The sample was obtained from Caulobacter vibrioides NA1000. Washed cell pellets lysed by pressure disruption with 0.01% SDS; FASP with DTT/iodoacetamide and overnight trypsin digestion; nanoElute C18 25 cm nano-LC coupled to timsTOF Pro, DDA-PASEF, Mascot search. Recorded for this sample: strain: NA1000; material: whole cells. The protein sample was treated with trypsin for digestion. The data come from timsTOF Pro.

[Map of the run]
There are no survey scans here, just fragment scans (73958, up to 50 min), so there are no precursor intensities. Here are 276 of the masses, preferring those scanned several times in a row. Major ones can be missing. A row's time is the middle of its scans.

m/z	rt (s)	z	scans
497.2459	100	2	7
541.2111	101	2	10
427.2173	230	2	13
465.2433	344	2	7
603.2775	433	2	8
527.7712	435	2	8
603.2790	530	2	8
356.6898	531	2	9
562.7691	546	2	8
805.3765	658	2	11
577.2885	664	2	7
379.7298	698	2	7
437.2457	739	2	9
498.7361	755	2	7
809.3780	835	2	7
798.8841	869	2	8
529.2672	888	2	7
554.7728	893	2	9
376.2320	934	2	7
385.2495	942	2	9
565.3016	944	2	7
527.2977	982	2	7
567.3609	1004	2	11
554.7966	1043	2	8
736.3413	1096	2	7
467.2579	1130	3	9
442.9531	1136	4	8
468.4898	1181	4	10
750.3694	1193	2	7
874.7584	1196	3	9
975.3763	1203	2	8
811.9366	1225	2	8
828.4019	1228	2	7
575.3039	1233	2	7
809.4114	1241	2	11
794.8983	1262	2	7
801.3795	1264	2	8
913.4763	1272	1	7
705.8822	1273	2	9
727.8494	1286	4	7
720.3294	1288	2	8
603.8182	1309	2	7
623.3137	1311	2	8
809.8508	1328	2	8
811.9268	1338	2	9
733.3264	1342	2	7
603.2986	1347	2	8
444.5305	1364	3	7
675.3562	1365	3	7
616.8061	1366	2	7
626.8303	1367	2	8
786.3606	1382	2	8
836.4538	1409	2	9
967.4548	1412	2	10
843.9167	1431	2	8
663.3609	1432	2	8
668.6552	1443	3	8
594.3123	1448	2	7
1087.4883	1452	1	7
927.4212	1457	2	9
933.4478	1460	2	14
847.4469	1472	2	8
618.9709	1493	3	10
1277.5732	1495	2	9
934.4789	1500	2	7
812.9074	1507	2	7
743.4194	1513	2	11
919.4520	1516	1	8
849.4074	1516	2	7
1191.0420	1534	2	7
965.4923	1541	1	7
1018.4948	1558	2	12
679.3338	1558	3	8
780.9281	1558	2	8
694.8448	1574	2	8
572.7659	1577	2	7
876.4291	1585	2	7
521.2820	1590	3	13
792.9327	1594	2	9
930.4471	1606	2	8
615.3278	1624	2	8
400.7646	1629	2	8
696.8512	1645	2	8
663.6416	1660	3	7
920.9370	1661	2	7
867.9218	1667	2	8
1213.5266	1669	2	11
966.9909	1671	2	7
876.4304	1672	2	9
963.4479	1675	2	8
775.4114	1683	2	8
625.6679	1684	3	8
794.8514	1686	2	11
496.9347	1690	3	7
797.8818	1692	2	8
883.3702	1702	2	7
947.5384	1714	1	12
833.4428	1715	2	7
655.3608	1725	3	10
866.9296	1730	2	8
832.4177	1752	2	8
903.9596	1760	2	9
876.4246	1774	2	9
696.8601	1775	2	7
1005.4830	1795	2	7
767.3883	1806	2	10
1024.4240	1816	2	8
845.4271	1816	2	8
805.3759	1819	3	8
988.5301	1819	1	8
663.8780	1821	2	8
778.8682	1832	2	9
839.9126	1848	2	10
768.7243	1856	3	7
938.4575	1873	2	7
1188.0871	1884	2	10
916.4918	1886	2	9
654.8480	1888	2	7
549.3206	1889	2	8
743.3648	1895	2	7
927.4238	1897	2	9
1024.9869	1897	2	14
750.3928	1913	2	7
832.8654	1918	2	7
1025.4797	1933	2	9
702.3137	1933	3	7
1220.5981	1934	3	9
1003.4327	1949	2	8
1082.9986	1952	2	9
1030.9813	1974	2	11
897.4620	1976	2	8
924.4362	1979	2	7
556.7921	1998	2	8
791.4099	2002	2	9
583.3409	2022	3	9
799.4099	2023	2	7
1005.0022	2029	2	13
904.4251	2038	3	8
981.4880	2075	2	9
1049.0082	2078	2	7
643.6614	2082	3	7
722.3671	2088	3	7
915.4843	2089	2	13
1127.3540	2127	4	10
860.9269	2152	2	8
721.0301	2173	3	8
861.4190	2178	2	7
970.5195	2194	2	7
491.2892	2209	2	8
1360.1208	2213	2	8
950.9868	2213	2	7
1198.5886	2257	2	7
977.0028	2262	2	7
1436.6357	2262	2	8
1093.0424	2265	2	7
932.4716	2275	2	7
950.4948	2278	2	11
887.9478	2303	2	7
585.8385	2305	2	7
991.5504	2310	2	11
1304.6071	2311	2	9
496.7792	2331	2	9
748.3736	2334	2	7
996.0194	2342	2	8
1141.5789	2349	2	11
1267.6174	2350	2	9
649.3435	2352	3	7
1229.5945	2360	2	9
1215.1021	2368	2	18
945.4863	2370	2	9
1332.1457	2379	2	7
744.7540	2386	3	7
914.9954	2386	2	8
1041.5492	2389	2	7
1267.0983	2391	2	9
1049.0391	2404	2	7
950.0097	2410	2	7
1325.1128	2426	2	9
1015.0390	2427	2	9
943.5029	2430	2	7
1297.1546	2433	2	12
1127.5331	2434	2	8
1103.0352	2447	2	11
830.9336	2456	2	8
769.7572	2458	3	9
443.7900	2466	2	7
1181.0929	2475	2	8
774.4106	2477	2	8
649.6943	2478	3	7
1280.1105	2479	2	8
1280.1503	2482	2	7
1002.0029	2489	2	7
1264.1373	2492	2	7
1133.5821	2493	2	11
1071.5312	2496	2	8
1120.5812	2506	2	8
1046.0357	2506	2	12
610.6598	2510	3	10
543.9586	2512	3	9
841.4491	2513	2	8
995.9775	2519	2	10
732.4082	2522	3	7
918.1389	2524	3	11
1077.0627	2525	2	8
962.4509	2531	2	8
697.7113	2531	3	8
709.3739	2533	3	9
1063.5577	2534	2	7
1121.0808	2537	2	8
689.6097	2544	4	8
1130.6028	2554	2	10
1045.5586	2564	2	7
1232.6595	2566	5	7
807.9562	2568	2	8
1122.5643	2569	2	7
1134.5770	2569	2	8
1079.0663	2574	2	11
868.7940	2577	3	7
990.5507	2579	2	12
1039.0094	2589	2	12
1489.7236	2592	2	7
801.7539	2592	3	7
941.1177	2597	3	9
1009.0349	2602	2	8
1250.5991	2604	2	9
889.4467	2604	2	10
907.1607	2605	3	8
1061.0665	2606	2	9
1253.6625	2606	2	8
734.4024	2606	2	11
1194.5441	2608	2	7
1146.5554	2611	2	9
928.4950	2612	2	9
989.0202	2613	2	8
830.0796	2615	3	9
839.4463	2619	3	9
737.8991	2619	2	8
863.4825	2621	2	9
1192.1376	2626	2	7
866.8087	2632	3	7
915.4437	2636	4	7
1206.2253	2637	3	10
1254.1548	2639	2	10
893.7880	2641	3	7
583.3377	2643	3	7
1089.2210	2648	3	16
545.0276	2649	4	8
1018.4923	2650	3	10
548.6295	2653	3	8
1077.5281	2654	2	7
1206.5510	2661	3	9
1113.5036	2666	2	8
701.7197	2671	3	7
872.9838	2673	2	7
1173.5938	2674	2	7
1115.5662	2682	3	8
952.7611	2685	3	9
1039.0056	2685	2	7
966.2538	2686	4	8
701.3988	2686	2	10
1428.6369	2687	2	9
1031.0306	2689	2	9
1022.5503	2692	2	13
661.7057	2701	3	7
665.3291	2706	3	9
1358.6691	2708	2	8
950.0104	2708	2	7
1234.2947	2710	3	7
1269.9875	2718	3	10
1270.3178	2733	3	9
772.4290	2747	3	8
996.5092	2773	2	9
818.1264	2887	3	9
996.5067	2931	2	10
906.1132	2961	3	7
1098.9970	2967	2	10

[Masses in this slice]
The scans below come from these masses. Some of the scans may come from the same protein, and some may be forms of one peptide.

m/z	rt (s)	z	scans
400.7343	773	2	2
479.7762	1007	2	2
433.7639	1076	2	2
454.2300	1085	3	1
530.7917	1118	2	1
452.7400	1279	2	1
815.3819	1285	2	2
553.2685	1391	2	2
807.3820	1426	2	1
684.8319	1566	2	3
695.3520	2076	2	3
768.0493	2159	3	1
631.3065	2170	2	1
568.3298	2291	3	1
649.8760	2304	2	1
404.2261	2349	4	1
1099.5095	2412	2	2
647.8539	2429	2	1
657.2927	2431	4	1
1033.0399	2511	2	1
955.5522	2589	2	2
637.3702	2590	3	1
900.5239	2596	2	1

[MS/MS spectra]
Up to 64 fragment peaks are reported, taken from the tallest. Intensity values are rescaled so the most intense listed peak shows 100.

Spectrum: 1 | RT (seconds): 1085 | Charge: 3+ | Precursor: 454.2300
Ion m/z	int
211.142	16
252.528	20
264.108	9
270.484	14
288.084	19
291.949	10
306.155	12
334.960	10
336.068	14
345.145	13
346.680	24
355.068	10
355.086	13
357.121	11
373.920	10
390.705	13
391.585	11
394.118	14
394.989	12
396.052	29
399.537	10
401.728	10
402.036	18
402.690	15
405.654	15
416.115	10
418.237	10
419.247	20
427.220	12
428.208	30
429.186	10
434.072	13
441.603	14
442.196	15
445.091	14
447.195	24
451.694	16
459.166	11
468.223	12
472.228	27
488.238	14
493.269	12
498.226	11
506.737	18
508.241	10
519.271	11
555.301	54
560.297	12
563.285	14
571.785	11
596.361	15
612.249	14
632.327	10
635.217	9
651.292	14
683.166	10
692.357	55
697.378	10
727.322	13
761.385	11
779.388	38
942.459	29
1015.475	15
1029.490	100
Sequence: AFISYSHHDRK - very strong
Protein: Tetratricopeptide repeat family protein (CCNA_01479, A0A0H3C7F9)
Peak labels: 346.680 [y5++]; 418.237 [y3+]; 472.228 [b8++]; 506.737 [y8-NH3++]; 555.301 [y4+]; 563.285 [y9-NH3++]; 571.785 [y9++]; 692.357 [y5+]; 761.385 [y6-H2O+]; 779.388 [y6+]; 942.459 [y7+]; 1029.490 [y8+]

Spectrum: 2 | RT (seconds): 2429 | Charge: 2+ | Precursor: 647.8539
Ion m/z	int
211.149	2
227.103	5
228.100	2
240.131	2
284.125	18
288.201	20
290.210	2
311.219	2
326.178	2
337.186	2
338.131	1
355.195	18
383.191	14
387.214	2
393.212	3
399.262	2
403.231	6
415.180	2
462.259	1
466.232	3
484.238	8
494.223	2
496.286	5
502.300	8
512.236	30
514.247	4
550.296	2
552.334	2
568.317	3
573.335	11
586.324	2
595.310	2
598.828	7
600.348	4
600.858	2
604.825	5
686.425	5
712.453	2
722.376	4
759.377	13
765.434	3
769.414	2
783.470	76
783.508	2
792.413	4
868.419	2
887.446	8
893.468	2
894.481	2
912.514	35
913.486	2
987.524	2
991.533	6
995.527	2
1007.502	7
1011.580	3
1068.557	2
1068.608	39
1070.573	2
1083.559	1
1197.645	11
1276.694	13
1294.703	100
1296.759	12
Sequence: PEGVEPLAVDLR - very strong
Protein: Tetratricopeptide repeat family protein (CCNA_01479, A0A0H3C7F9)
Peak labels: 227.103 [b2+]; 284.125 [b3+]; 288.201 [y2+]; 355.195 [a4+]; 383.191 [b4+]; 403.231 [y3+]; 415.180 [internal EGVE]; 484.238 [a5+]; 494.223 [b5-H2O+]; 502.300 [y4+]; 512.236 [b5+]; 573.335 [y5+]; 686.425 [y6+]; 722.376 [b7+]; 783.470 [y7+]; 912.514 [y8+]; 1007.502 [b10+]; 1011.580 [y9+]; 1068.608 [y10+]; 1197.645 [y11+]; 1294.703 [parent+]

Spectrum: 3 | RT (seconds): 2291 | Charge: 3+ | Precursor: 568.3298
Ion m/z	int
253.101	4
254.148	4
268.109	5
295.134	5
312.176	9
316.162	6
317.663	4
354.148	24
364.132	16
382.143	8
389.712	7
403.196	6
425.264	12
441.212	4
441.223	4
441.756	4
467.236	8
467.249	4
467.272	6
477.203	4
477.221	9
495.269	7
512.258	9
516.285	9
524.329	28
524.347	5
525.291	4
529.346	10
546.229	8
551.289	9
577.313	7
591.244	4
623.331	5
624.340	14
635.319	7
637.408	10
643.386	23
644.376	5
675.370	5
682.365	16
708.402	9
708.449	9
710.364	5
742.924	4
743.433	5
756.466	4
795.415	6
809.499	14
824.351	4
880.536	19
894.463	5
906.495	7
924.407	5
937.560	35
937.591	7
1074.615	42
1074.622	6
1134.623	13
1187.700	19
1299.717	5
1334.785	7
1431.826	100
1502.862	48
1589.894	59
Sequence: LSAPFLHGATALVIHR - very strong
Protein: Undecaprenyl-phosphomannose:protein mannosyltransferase (CCNA_00209, A0A0H3C413)
Peak labels: 254.148 [b3-H2O+]; 312.176 [y2+]; 403.196 [internal SAPF]; 425.264 [y3+]; 495.269 [internal PFLH]; 516.285 [b5+]; 524.329 [y4+]; 623.331 [internal PFLHGA]; 637.408 [y5+]; 708.449 [y6+]; 742.924 [y14-H2O++]; 809.499 [y7+]; 880.536 [y8+]; 937.560 [y9+]; 1074.615 [y10+]; 1187.700 [y11+]; 1334.785 [y12+]; 1431.826 [y13+]; 1502.862 [y14+]; 1589.894 [y15+]

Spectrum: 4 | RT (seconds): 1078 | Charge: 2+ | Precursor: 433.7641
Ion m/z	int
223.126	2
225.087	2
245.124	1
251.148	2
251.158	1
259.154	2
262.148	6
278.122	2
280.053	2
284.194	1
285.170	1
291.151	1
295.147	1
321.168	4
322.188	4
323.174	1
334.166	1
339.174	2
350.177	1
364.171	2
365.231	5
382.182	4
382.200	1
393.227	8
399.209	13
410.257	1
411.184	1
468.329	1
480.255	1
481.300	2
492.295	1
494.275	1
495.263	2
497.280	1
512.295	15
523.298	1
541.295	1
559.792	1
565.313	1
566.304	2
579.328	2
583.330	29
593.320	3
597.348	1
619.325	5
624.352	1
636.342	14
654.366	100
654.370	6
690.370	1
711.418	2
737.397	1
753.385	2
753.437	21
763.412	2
Sequence: LVAALHSR - very strong
Protein: Cytosine-specific methyltransferase (CCNA_01085, A0A0H3C5I3)
Peak labels: 245.124 [y2-NH3+]; 262.148 [y2+]; 284.194 [b3+]; 322.188 [internal ALH]; 382.182 [y3-NH3+]; 393.227 [internal AALH]; 399.209 [y3+]; 494.275 [y4-H2O+]; 495.263 [y4-NH3+]; 512.295 [y4+]; 565.313 [y5-H2O+]; 566.304 [y5-NH3+]; 583.330 [y5+]; 654.370 [y6+]; 753.437 [y7+]

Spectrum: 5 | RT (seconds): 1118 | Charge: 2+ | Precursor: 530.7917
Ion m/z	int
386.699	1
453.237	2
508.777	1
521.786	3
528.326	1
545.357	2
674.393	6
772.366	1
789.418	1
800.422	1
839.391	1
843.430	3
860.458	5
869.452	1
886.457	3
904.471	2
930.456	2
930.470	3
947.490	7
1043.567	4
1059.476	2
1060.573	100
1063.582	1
Sequence: LSADETLRR - very strong
Protein: GT1/WbuB-like N-acetyl-L-fucosamine transferase (CCNA_03998, A0A0H3IZA3)
Peak labels: 386.699 [y6-NH3++]; 521.786 [parent-H2O++]; 528.326 [y4-NH3+]; 545.357 [y4+]; 674.393 [y5+]; 789.418 [y6+]; 843.430 [y7-NH3+]; 860.458 [y7+]; 886.457 [b8+]; 930.470 [y8-NH3+]; 947.490 [y8+]; 1060.573 [parent+]

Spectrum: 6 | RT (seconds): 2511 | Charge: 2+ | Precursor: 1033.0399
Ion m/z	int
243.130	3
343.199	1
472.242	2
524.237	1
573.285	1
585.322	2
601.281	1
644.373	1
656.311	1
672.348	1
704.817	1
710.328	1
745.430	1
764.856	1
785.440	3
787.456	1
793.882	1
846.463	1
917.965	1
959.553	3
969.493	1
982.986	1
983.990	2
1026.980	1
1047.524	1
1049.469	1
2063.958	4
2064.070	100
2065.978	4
Sequence: VKDLSEITIQDIDDLYGK - weak
Protein: Cytosine-specific methyltransferase (CCNA_01085, A0A0H3C5I3), if the peptide is right
Peak labels: 343.199 [b3+]; 672.348 [b6+]; 710.328 [y6+]; 785.440 [b7+]; 1049.469 [y9-NH3+]

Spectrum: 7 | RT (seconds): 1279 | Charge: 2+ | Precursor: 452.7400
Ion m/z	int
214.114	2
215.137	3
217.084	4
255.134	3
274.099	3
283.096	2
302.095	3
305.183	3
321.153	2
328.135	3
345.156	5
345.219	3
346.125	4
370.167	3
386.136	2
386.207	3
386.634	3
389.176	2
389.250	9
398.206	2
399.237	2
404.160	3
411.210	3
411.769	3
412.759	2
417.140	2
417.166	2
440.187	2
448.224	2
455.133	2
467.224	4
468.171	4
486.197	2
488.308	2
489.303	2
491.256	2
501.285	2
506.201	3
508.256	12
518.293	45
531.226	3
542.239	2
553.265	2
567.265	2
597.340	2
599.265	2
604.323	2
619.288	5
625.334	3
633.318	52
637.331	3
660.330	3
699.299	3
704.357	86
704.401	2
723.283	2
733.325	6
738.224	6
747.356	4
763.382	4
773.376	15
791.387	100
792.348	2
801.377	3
Relative to scan 5, this peptide measures about 156.10 Da lighter. Shifted by that mass: that scan's y4+ to 389.250 (y3+ here), y5+ to 518.293 (y4+ here), y6+ to 633.318 (y5+ here), y7+ to 704.357 (y6+ here), y8+ to 791.387 (y7+ here).
Sequence: LSADETLR - very strong
Protein: GT1/WbuB-like N-acetyl-L-fucosamine transferase (CCNA_03998, A0A0H3IZA3)
Peak labels: 215.137 [internal TL]; 346.125 [internal DET]; 389.250 [y3+]; 518.293 [y4+]; 599.265 [b6-H2O+]; 633.318 [y5+]; 704.357 [y6+]; 773.376 [y7-H2O+]; 791.387 [y7+]

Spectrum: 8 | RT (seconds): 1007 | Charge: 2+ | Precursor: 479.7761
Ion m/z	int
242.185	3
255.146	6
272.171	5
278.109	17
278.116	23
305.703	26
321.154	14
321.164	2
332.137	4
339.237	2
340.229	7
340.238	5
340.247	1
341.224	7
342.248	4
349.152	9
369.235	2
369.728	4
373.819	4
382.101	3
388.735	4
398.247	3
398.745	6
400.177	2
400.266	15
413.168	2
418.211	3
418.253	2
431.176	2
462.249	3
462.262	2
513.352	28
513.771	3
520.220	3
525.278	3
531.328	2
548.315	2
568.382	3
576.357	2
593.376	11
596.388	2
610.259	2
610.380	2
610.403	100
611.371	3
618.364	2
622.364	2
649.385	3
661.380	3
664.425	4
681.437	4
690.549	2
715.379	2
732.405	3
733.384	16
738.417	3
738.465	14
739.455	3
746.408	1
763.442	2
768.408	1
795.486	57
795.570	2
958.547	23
Sequence: YGGAPLKPR - very strong
Protein: alpha-L-rhamnosidase (CCNA_01029, A0A0H3C8G4)
Peak labels: 242.185 [internal LK]; 255.146 [y2-NH3+]; 272.171 [y2+]; 278.116 [b3+]; 305.703 [y5++]; 321.154 [a4+]; 339.237 [internal PLK]; 341.224 [y6++]; 349.152 [b4+]; 369.728 [y7++]; 398.247 [y8++]; 400.266 [y3+]; 513.352 [y4+]; 593.376 [y5-NH3+]; 610.403 [y5+]; 664.425 [y6-NH3+]; 681.437 [y6+]; 738.465 [y7+]; 795.486 [y8+]; 958.547 [parent+]

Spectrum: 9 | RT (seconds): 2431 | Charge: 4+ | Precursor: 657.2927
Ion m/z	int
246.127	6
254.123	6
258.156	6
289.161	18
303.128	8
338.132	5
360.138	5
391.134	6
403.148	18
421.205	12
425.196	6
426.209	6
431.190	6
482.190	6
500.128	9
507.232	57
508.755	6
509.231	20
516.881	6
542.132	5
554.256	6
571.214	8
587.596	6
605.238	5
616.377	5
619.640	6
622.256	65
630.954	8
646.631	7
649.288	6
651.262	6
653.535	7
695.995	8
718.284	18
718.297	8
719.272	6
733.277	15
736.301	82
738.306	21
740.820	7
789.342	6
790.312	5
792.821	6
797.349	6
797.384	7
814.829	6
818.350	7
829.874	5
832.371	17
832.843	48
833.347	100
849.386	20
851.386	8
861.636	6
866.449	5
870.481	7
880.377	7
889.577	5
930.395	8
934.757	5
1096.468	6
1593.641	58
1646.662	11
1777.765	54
Sequence: not identified

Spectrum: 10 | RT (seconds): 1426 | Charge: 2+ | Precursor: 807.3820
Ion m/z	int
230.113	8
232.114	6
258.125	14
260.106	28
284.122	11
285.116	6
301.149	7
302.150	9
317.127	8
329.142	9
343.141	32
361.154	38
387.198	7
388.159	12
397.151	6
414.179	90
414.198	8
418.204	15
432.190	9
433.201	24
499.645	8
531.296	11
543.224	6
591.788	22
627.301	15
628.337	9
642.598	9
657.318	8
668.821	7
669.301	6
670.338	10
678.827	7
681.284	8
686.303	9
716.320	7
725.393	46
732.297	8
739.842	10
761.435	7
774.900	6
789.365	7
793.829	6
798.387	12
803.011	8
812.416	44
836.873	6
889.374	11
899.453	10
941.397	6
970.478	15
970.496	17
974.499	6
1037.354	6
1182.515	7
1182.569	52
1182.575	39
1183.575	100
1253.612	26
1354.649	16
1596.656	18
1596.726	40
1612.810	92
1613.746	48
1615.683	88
Sequence: MQTAPDASSPPIENR - very strong
Protein: Undecaprenyl-phosphomannose:protein mannosyltransferase (CCNA_00209, A0A0H3C413)
Peak labels: 230.113 [internal QT]; 232.114 [a2+]; 260.106 [b2+]; 284.122 [internal APD]; 301.149 [internal QTA]; 343.141 [b3-H2O+]; 361.154 [b3+]; 414.179 [b4-H2O+]; 418.204 [y3+]; 432.190 [b4+]; 531.296 [y4+]; 591.788 [y11++]; 627.301 [y12++]; 628.337 [y5+]; 668.821 [y13-H2O++]; 725.393 [y6+]; 798.387 [parent-H2O++]; 812.416 [y7+]; 889.374 [b9+]; 899.453 [y8+]; 970.496 [y9+]; 1182.575 [y11+]; 1253.612 [y12+]; 1354.649 [y13+]; 1613.746 [parent+]

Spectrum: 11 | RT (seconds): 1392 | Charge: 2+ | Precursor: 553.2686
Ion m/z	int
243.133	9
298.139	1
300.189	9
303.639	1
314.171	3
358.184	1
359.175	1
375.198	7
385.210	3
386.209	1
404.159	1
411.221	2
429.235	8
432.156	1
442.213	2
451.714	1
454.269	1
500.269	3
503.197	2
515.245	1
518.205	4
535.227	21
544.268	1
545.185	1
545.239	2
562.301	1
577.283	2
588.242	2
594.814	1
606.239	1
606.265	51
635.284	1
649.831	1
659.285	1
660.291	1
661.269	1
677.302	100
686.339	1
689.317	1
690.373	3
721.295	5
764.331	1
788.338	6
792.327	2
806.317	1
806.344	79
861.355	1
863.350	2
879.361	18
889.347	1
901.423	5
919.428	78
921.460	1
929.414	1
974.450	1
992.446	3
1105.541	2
Sequence: SVLEAAC(cam)AER - very strong
Protein: GT1/WbuB-like N-acetyl-L-fucosamine transferase (CCNA_03998, A0A0H3IZA3)
Peak labels: 243.133 [internal LE]; 300.189 [b3+]; 303.639 [y5++]; 314.171 [internal LEA]; 375.198 [y3+]; 385.210 [internal LEAA]; 411.221 [b4-H2O+]; 429.235 [b4+]; 432.156 [internal EAAC(cam)]; 500.269 [b5+]; 518.205 [y4-NH3+]; 535.227 [y4+]; 544.268 [parent-H2O++]; 606.265 [y5+]; 659.285 [y6-H2O+]; 677.302 [y6+]; 788.338 [y7-H2O+]; 806.344 [y7+]; 901.423 [y8-H2O+]; 919.428 [y8+]
Another precursor seems to contribute: ILSADDMQGR (2+), giving 721.295 [y6+]; 792.327 [y7+]; 879.361 [y8+]; 992.446 [y9+]

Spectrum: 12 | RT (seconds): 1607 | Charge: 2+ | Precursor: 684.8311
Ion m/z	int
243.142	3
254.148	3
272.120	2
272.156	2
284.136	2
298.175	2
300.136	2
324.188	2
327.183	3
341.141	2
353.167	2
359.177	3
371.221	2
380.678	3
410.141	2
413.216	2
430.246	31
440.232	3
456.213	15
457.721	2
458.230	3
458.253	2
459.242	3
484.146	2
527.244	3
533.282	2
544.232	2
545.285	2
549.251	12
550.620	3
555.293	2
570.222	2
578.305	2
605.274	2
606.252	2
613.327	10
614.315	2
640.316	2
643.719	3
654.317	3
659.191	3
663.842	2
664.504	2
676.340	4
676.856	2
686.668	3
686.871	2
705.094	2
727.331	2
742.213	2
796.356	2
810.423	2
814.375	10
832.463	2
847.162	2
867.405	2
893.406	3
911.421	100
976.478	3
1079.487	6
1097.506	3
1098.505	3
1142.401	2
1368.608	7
Sequence: VTAWPSSNTSYR - strong
Protein: GT1/WbuB-like N-acetyl-L-fucosamine transferase (CCNA_03998, A0A0H3IZA3)
Peak labels: 254.148 [b3-H2O+]; 272.156 [b3+]; 440.232 [b4-H2O+]; 456.213 [y8++]; 549.251 [y9++]; 555.293 [b5+]; 640.316 [y5+]; 727.331 [y6+]; 796.356 [y7-H2O+]; 814.375 [y7+]; 893.406 [y8-H2O+]; 911.421 [y8+]; 1079.487 [y9-H2O+]; 1097.506 [y9+]; 1098.505 [y9+ M+1]

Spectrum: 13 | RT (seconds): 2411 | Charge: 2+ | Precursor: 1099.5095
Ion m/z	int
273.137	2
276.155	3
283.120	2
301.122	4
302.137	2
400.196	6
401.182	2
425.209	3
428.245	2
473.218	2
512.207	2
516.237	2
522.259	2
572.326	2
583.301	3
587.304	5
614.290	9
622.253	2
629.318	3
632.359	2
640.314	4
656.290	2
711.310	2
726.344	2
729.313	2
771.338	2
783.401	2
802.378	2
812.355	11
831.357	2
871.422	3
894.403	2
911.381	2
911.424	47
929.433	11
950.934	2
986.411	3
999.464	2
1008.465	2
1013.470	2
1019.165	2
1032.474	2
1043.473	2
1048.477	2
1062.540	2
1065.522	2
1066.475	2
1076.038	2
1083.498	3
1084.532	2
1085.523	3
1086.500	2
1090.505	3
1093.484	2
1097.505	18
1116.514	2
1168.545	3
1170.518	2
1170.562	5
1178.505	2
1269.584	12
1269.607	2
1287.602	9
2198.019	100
Compared with scan 12, this peptide measures about 829.36 Da heavier. Recurring here: scan 12's y5+, y8+ and y9+.
Sequence: NWVDVDTVTAWPSSNTSYR - very strong
Protein: GT1/WbuB-like N-acetyl-L-fucosamine transferase (CCNA_03998, A0A0H3IZA3)
Peak labels: 273.137 [a2+]; 283.120 [b2-H2O+]; 400.196 [b3+]; 401.182 [internal WVD]; 425.209 [y3+]; 614.290 [b5+]; 640.314 [y5+]; 711.310 [b6-H2O+]; 726.344 [y13-H2O++]; 729.313 [b6+]; 812.355 [b7-H2O+]; 894.403 [y8-NH3+]; 911.424 [y8+]; 929.433 [b8+]; 1013.470 [b9-NH3+]; 1083.498 [b10-H2O+]; 1090.505 [parent-H2O++]; 1097.505 [y9+]; 1168.545 [y10+]; 1269.584 [y11+]; 1287.602 [b11+]; 2198.019 [parent+]

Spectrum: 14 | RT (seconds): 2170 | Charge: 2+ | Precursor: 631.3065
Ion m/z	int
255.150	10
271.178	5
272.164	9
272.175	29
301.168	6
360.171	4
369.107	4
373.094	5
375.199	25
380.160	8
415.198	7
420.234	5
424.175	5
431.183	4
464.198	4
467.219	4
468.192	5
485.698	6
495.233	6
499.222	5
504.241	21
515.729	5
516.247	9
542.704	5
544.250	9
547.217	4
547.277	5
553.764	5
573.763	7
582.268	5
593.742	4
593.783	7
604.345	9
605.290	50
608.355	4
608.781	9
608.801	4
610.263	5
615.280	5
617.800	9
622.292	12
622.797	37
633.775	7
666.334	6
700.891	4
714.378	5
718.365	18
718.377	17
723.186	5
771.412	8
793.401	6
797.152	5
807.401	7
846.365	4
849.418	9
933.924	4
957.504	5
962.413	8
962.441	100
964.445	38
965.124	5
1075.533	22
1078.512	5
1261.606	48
Sequence: WLDELTEAER - very strong
Protein: GumN superfamily protein (CCNA_00734, A0A0H3C655)
Peak labels: 272.175 [a2+]; 375.199 [y3+]; 415.198 [b3+]; 504.241 [y4+]; 516.247 [a4+]; 544.250 [b4+]; 605.290 [y5+]; 622.292 [parent-H2O++]; 622.797 [parent-NH3++]; 718.377 [y6+]; 962.441 [y8+]; 1075.533 [y9+]; 1261.606 [parent+]

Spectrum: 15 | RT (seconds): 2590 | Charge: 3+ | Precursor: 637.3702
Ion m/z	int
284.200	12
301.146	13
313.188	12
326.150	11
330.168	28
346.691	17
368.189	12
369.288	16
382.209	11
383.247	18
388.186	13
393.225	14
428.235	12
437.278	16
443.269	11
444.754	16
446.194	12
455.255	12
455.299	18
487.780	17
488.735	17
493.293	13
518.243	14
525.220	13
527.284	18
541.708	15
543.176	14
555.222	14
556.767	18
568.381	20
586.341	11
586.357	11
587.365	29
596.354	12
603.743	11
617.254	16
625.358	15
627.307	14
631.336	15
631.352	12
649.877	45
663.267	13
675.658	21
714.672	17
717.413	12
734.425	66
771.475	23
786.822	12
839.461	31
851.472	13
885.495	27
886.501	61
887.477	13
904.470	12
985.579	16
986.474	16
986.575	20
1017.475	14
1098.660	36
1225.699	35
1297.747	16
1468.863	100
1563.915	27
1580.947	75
Sequence: TDLLGLAQLVDGKPSAAIK - strong
Protein: Tetratricopeptide repeat family protein (CCNA_01479, A0A0H3C7F9)
Peak labels: 284.200 [internal LLG]; 313.188 [internal LAQ]; 330.168 [b3+]; 493.293 [y10++]; 586.357 [y6+]; 734.425 [y15++]; 771.475 [y8+]; 886.501 [y9+]; 985.579 [y10+]; 986.575 [y10+ M+1]; 1098.660 [y11+]; 1297.747 [y13+]; 1563.915 [y16-NH3+]; 1580.947 [y16+]

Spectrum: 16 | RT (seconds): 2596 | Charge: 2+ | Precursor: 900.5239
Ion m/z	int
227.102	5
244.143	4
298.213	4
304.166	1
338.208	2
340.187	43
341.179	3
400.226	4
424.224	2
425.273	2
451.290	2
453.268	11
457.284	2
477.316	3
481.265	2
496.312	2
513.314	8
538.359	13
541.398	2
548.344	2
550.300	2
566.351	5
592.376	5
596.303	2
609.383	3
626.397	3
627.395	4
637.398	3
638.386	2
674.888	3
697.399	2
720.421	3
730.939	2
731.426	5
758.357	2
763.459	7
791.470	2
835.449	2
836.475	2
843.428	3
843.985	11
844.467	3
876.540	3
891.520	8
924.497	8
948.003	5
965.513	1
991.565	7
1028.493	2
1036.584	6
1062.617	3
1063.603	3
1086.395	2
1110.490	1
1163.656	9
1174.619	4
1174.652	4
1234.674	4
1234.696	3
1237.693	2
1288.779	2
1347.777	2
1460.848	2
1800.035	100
Sequence: LPELLATADIHLLPQR - very strong
Protein: GT1/WbuB-like N-acetyl-L-fucosamine transferase (CCNA_03998, A0A0H3IZA3)
Peak labels: 227.102 [internal PE]; 298.213 [internal LLA]; 340.187 [b3+]; 400.226 [y3+]; 425.273 [a4+]; 453.268 [b4+]; 477.316 [internal IHLL]; 513.314 [y4+]; 538.359 [a5+]; 548.344 [b5-H2O+]; 566.351 [b5+]; 609.383 [y5-NH3+]; 626.397 [y5+]; 637.398 [b6+]; 720.421 [b7-H2O+]; 730.939 [y13++]; 763.459 [y6+]; 791.470 [b8-H2O+]; 843.985 [y15++]; 876.540 [y7+]; 891.520 [parent-H2O++]; 924.497 [b9+]; 991.565 [y8+]; 1062.617 [y9+]; 1163.656 [y10+]; 1174.652 [b11+]; 1234.696 [y11+]; 1347.777 [y12+]; 1460.848 [y13+]; 1800.035 [parent+]

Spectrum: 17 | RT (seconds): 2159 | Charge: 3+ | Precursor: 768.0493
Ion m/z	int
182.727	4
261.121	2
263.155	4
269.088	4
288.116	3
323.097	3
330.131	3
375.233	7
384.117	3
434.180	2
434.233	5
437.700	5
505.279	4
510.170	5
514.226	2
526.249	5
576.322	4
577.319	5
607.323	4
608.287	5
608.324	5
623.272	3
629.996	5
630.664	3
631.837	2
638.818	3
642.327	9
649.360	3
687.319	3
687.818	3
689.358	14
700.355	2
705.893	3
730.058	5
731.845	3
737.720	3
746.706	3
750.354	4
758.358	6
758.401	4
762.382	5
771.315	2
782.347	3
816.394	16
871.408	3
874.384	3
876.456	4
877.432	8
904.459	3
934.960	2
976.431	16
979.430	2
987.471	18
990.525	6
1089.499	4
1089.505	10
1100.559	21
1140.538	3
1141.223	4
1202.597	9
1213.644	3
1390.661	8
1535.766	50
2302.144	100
Sequence: DALDRSDTLIILC(cam)SSHAATSR - strong
Protein: Tetratricopeptide repeat family protein (CCNA_01479, A0A0H3C7F9)
Peak labels: 434.233 [y4+]; 437.700 [b8++]; 505.279 [y5+]; 607.323 [b11++]; 642.327 [y6+]; 705.893 [y13-H2O++]; 762.382 [parent-NH3+++]; 816.394 [y8+]; 874.384 [b8+]; 934.960 [b17++]; 976.431 [y9+]; 987.471 [b9+]; 1089.505 [y10+]; 1100.559 [b10+]; 1202.597 [y11+]; 1213.644 [b11+]; 2302.144 [parent+]

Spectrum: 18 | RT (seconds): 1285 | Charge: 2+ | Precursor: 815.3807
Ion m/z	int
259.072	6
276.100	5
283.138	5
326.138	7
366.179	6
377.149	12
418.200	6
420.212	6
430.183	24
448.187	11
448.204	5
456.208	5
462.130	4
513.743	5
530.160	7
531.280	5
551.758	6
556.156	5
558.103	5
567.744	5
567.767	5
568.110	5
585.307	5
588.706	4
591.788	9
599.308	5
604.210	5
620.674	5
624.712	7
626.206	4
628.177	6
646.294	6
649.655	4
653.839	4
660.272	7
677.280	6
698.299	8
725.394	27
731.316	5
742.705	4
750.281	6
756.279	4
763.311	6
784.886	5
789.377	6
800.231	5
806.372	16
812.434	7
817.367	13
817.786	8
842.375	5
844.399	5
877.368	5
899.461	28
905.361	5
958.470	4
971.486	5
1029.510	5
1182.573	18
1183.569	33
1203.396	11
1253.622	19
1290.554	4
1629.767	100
Relative to scan 10, the neutral mass is about 16.00 Da heavier. The peaks in common include that scan's y3+, y6+, y7+, y8+, y11+, y11++ and y12+. Moved by the same mass: that scan's b2+ to 276.100, b3+ to 377.149, b4+ to 448.187, b9+ to 905.361.
Sequence: M(ox)QTAPDASSPPIENR - very strong
Protein: Undecaprenyl-phosphomannose:protein mannosyltransferase (CCNA_00209, A0A0H3C413)
Peak labels: 259.072 [b2-NH3+]; 276.100 [b2+]; 377.149 [b3+]; 418.200 [y3+]; 430.183 [b4-H2O+]; 448.187 [b4+]; 531.280 [y4+]; 591.788 [y11++]; 660.272 [b6+]; 725.394 [y6+]; 731.316 [b7+]; 806.372 [parent-H2O++]; 812.434 [y7+]; 877.368 [a9+]; 899.461 [y8+]; 905.361 [b9+]; 1182.573 [y11+]; 1253.622 [y12+]

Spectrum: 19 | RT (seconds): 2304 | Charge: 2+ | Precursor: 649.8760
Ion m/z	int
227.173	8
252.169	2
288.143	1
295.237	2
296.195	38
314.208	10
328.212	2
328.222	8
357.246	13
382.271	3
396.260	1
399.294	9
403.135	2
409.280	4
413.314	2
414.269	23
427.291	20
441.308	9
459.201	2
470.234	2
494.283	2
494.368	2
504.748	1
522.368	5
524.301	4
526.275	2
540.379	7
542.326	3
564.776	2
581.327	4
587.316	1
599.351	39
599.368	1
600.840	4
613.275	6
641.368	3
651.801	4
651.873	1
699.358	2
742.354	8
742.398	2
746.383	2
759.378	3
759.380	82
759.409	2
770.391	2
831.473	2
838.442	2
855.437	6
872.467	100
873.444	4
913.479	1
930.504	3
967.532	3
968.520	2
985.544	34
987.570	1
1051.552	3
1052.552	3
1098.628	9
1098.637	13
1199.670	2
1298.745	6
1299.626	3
Sequence: VTLLLC(cam)GQGPLK - very strong
Protein: GT1/WbuB-like N-acetyl-L-fucosamine transferase (CCNA_03998, A0A0H3IZA3)
Peak labels: 227.173 [internal LL]; 296.195 [b3-H2O+]; 314.208 [b3+]; 328.222 [internal TLL]; 357.246 [y3+]; 396.260 [y4-H2O+]; 399.294 [a4+]; 403.135 [internal C(cam)GQG]; 409.280 [b4-H2O+]; 414.269 [y4+]; 427.291 [b4+]; 441.308 [internal TLLL]; 459.201 [internal LC(cam)GQ]; 522.368 [b5-H2O+]; 540.379 [b5+]; 542.326 [y5+]; 599.351 [y6+]; 641.368 [parent-NH3++]; 742.354 [y7-NH3+]; 759.380 [y7+]; 855.437 [y8-NH3+]; 872.467 [y8+]; 968.520 [y9-NH3+]; 985.544 [y9+]; 1098.637 [y10+]; 1199.670 [y11+]; 1298.745 [parent+]

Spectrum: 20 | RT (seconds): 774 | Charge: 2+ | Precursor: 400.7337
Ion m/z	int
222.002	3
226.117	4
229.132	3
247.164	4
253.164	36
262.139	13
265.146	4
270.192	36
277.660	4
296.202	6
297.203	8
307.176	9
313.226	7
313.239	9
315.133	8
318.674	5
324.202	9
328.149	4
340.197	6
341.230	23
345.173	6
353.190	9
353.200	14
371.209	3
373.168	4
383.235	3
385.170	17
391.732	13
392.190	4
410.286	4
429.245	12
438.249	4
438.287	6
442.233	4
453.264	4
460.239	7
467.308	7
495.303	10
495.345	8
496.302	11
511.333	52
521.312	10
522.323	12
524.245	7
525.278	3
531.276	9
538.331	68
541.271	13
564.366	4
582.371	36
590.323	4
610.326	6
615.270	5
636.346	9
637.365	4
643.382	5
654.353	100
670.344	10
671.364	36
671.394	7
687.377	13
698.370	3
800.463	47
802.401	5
Sequence: LRAPTDK - very strong
Protein: Tetratricopeptide repeat family protein (CCNA_01479, A0A0H3C7F9)
Peak labels: 253.164 [b2-NH3+]; 262.139 [y2+]; 270.192 [b2+]; 318.674 [b6-H2O++]; 324.202 [b3-NH3+]; 341.230 [b3+]; 345.173 [y3-H2O+]; 385.170 [internal APTD]; 391.732 [parent-H2O++]; 442.233 [y4-H2O+]; 460.239 [y4+]; 531.276 [y5+]; 636.346 [b6-H2O+]; 654.353 [b6+]; 670.344 [y6-NH3+]; 687.377 [y6+]; 800.463 [parent+]

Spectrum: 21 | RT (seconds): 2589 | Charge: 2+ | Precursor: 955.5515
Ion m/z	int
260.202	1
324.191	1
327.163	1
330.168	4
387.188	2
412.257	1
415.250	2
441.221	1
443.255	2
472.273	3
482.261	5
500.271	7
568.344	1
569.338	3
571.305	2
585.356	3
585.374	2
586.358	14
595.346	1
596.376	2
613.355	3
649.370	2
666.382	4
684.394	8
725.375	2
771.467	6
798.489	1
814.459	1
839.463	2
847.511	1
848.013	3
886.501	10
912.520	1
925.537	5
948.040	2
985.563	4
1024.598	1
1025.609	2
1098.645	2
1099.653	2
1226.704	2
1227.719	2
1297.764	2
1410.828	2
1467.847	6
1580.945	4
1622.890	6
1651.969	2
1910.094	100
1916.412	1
Same neutral mass as scan 15, at another charge and at about the same time. Shared peaks include that scan's b3+, y6+, y8+, y9+, y10+, y11+, y13+ and y16+.
Sequence: TDLLGLAQLVDGKPSAAIK - very strong
Protein: Tetratricopeptide repeat family protein (CCNA_01479, A0A0H3C7F9)
Peak labels: 260.202 [y2+]; 330.168 [b3+]; 412.257 [internal AQLV]; 443.255 [b4+]; 472.273 [y5-NH3+]; 482.261 [b5-H2O+]; 500.271 [b5+]; 568.344 [y6-H2O+]; 569.338 [y6-NH3+]; 585.356 [a6+]; 586.358 [y6+]; 595.346 [b6-H2O+]; 613.355 [b6+]; 649.370 [y13++]; 666.382 [b7-H2O+]; 684.394 [b7+]; 771.467 [y8+]; 847.511 [y17++]; 886.501 [y9+]; 925.537 [b9+]; 985.563 [y10+]; 1024.598 [b10+]; 1025.609 [b10+ M+1]; 1098.645 [y11+]; 1099.653 [y11+ M+1]; 1226.704 [y12+]; 1297.764 [y13+]; 1410.828 [y14+]; 1467.847 [y15+]; 1580.945 [y16+]; 1910.094 [parent+]

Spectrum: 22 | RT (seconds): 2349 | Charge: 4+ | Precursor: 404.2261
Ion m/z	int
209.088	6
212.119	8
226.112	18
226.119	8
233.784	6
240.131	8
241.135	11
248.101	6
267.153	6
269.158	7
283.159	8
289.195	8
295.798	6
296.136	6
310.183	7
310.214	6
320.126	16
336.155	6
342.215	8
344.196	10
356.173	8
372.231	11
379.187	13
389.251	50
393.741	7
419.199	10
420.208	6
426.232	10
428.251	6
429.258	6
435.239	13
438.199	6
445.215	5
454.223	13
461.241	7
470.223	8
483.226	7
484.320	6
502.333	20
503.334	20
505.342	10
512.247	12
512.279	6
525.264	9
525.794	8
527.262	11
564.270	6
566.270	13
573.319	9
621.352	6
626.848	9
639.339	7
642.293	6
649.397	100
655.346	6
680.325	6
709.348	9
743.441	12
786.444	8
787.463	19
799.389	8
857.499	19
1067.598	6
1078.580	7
Sequence: WVDKEVAHFLTLR - strong
Protein: Tetratricopeptide repeat family protein (CCNA_01479, A0A0H3C7F9)
Peak labels: 356.173 [internal AHF]; 372.231 [y3-NH3+]; 389.251 [y3+]; 393.741 [y6++]; 428.251 [internal KEVA]; 429.258 [y7++]; 484.320 [y4-H2O+]; 502.333 [y4+]; 512.247 [b4-NH3+]; 649.397 [y5+]; 857.499 [y7+]; 1067.598 [y9-H2O+]

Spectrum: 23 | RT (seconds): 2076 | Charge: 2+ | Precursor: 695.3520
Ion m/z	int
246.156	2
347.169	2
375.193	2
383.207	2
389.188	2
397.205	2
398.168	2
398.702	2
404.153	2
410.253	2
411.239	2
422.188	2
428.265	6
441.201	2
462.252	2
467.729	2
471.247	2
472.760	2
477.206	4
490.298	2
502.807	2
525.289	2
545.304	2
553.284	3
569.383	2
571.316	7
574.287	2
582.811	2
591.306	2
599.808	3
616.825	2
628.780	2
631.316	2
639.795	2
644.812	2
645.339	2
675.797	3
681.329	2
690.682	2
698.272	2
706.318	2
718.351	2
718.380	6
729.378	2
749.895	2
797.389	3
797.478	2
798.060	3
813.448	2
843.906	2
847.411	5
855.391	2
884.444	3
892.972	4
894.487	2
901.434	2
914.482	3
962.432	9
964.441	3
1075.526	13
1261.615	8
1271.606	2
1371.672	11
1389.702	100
Relative to scan 14, this peptide measures about 128.09 Da heavier. Shared peaks include scan 14's y3+, y6+, y8+ and y9+.
Sequence: KWLDELTEAER - very strong
Protein: GumN superfamily protein (CCNA_00734, A0A0H3C655)
Peak labels: 375.193 [y3+]; 410.253 [b3-H2O+]; 411.239 [b3-NH3+]; 428.265 [b3+]; 471.247 [internal LDEL]; 525.289 [b4-H2O+]; 631.316 [y10++]; 718.380 [y6+]; 847.411 [y7+]; 962.432 [y8+]; 1075.526 [y9+]; 1261.615 [y10+]; 1389.702 [parent+]

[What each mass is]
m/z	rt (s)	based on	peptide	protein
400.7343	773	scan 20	LRAPTDK	Tetratricopeptide repeat family protein (A0A0H3C7F9)
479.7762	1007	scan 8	YGGAPLKPR	alpha-L-rhamnosidase (A0A0H3C8G4)
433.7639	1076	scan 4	LVAALHSR	Cytosine-specific methyltransferase (A0A0H3C5I3)
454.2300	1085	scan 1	AFISYSHHDRK	Tetratricopeptide repeat family protein (A0A0H3C7F9)
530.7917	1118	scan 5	LSADETLRR	GT1/WbuB-like N-acetyl-L-fucosamine transferase (A0A0H3IZA3)
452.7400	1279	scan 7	LSADETLR	GT1/WbuB-like N-acetyl-L-fucosamine transferase (A0A0H3IZA3)
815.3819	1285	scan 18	M(ox)QTAPDASSPPIENR	Undecaprenyl-phosphomannose:protein mannosyltransferase (A0A0H3C413)
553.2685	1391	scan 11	SVLEAAC(cam)AER	GT1/WbuB-like N-acetyl-L-fucosamine transferase (A0A0H3IZA3)
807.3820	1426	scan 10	MQTAPDASSPPIENR	Undecaprenyl-phosphomannose:protein mannosyltransferase (A0A0H3C413)
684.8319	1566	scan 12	VTAWPSSNTSYR	GT1/WbuB-like N-acetyl-L-fucosamine transferase (A0A0H3IZA3)
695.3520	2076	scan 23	KWLDELTEAER	GumN superfamily protein (A0A0H3C655)
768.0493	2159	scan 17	DALDRSDTLIILC(cam)SSHAATSR	Tetratricopeptide repeat family protein (A0A0H3C7F9)
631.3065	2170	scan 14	WLDELTEAER	GumN superfamily protein (A0A0H3C655)
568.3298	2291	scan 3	LSAPFLHGATALVIHR	Undecaprenyl-phosphomannose:protein mannosyltransferase (A0A0H3C413)
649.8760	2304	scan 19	VTLLLC(cam)GQGPLK	GT1/WbuB-like N-acetyl-L-fucosamine transferase (A0A0H3IZA3)
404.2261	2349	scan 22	WVDKEVAHFLTLR	Tetratricopeptide repeat family protein (A0A0H3C7F9)
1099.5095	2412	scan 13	NWVDVDTVTAWPSSNTSYR	GT1/WbuB-like N-acetyl-L-fucosamine transferase (A0A0H3IZA3)
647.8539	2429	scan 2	PEGVEPLAVDLR	Tetratricopeptide repeat family protein (A0A0H3C7F9)
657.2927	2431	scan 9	unassigned	-
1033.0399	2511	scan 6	VKDLSEITIQDIDDLYGK (uncertain)	Cytosine-specific methyltransferase (A0A0H3C5I3), if the peptide is right
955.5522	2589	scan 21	TDLLGLAQLVDGKPSAAIK	Tetratricopeptide repeat family protein (A0A0H3C7F9)
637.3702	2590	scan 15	TDLLGLAQLVDGKPSAAIK	Tetratricopeptide repeat family protein (A0A0H3C7F9)
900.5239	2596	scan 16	LPELLATADIHLLPQR	GT1/WbuB-like N-acetyl-L-fucosamine transferase (A0A0H3IZA3)

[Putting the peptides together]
- Scans 1, 2, 15, 17, 20, 21 and 22: 6 peptides of Tetratricopeptide repeat family protein (CCNA_01479, A0A0H3C7F9). These scans cover residues 9-19, 71-104, 136-147, 402-408 and 603-621 of its 687 residues.
- Scans 3, 10 and 18: 2 peptides of Undecaprenyl-phosphomannose:protein mannosyltransferase (CCNA_00209, A0A0H3C413). These scans cover residues 1-15 and 86-101 of its 524 residues.
- Scans 5, 7, 11, 12, 13, 16 and 19: 7 peptides of GT1/WbuB-like N-acetyl-L-fucosamine transferase (CCNA_03998, A0A0H3IZA3). These scans cover residues 215-233, 274-295, 309-324 and 382-390 of its 422 residues.
- Scans 14 and 23: 2 peptides of GumN superfamily protein (CCNA_00734, A0A0H3C655). These scans cover residues 102-112 of its 302 residues.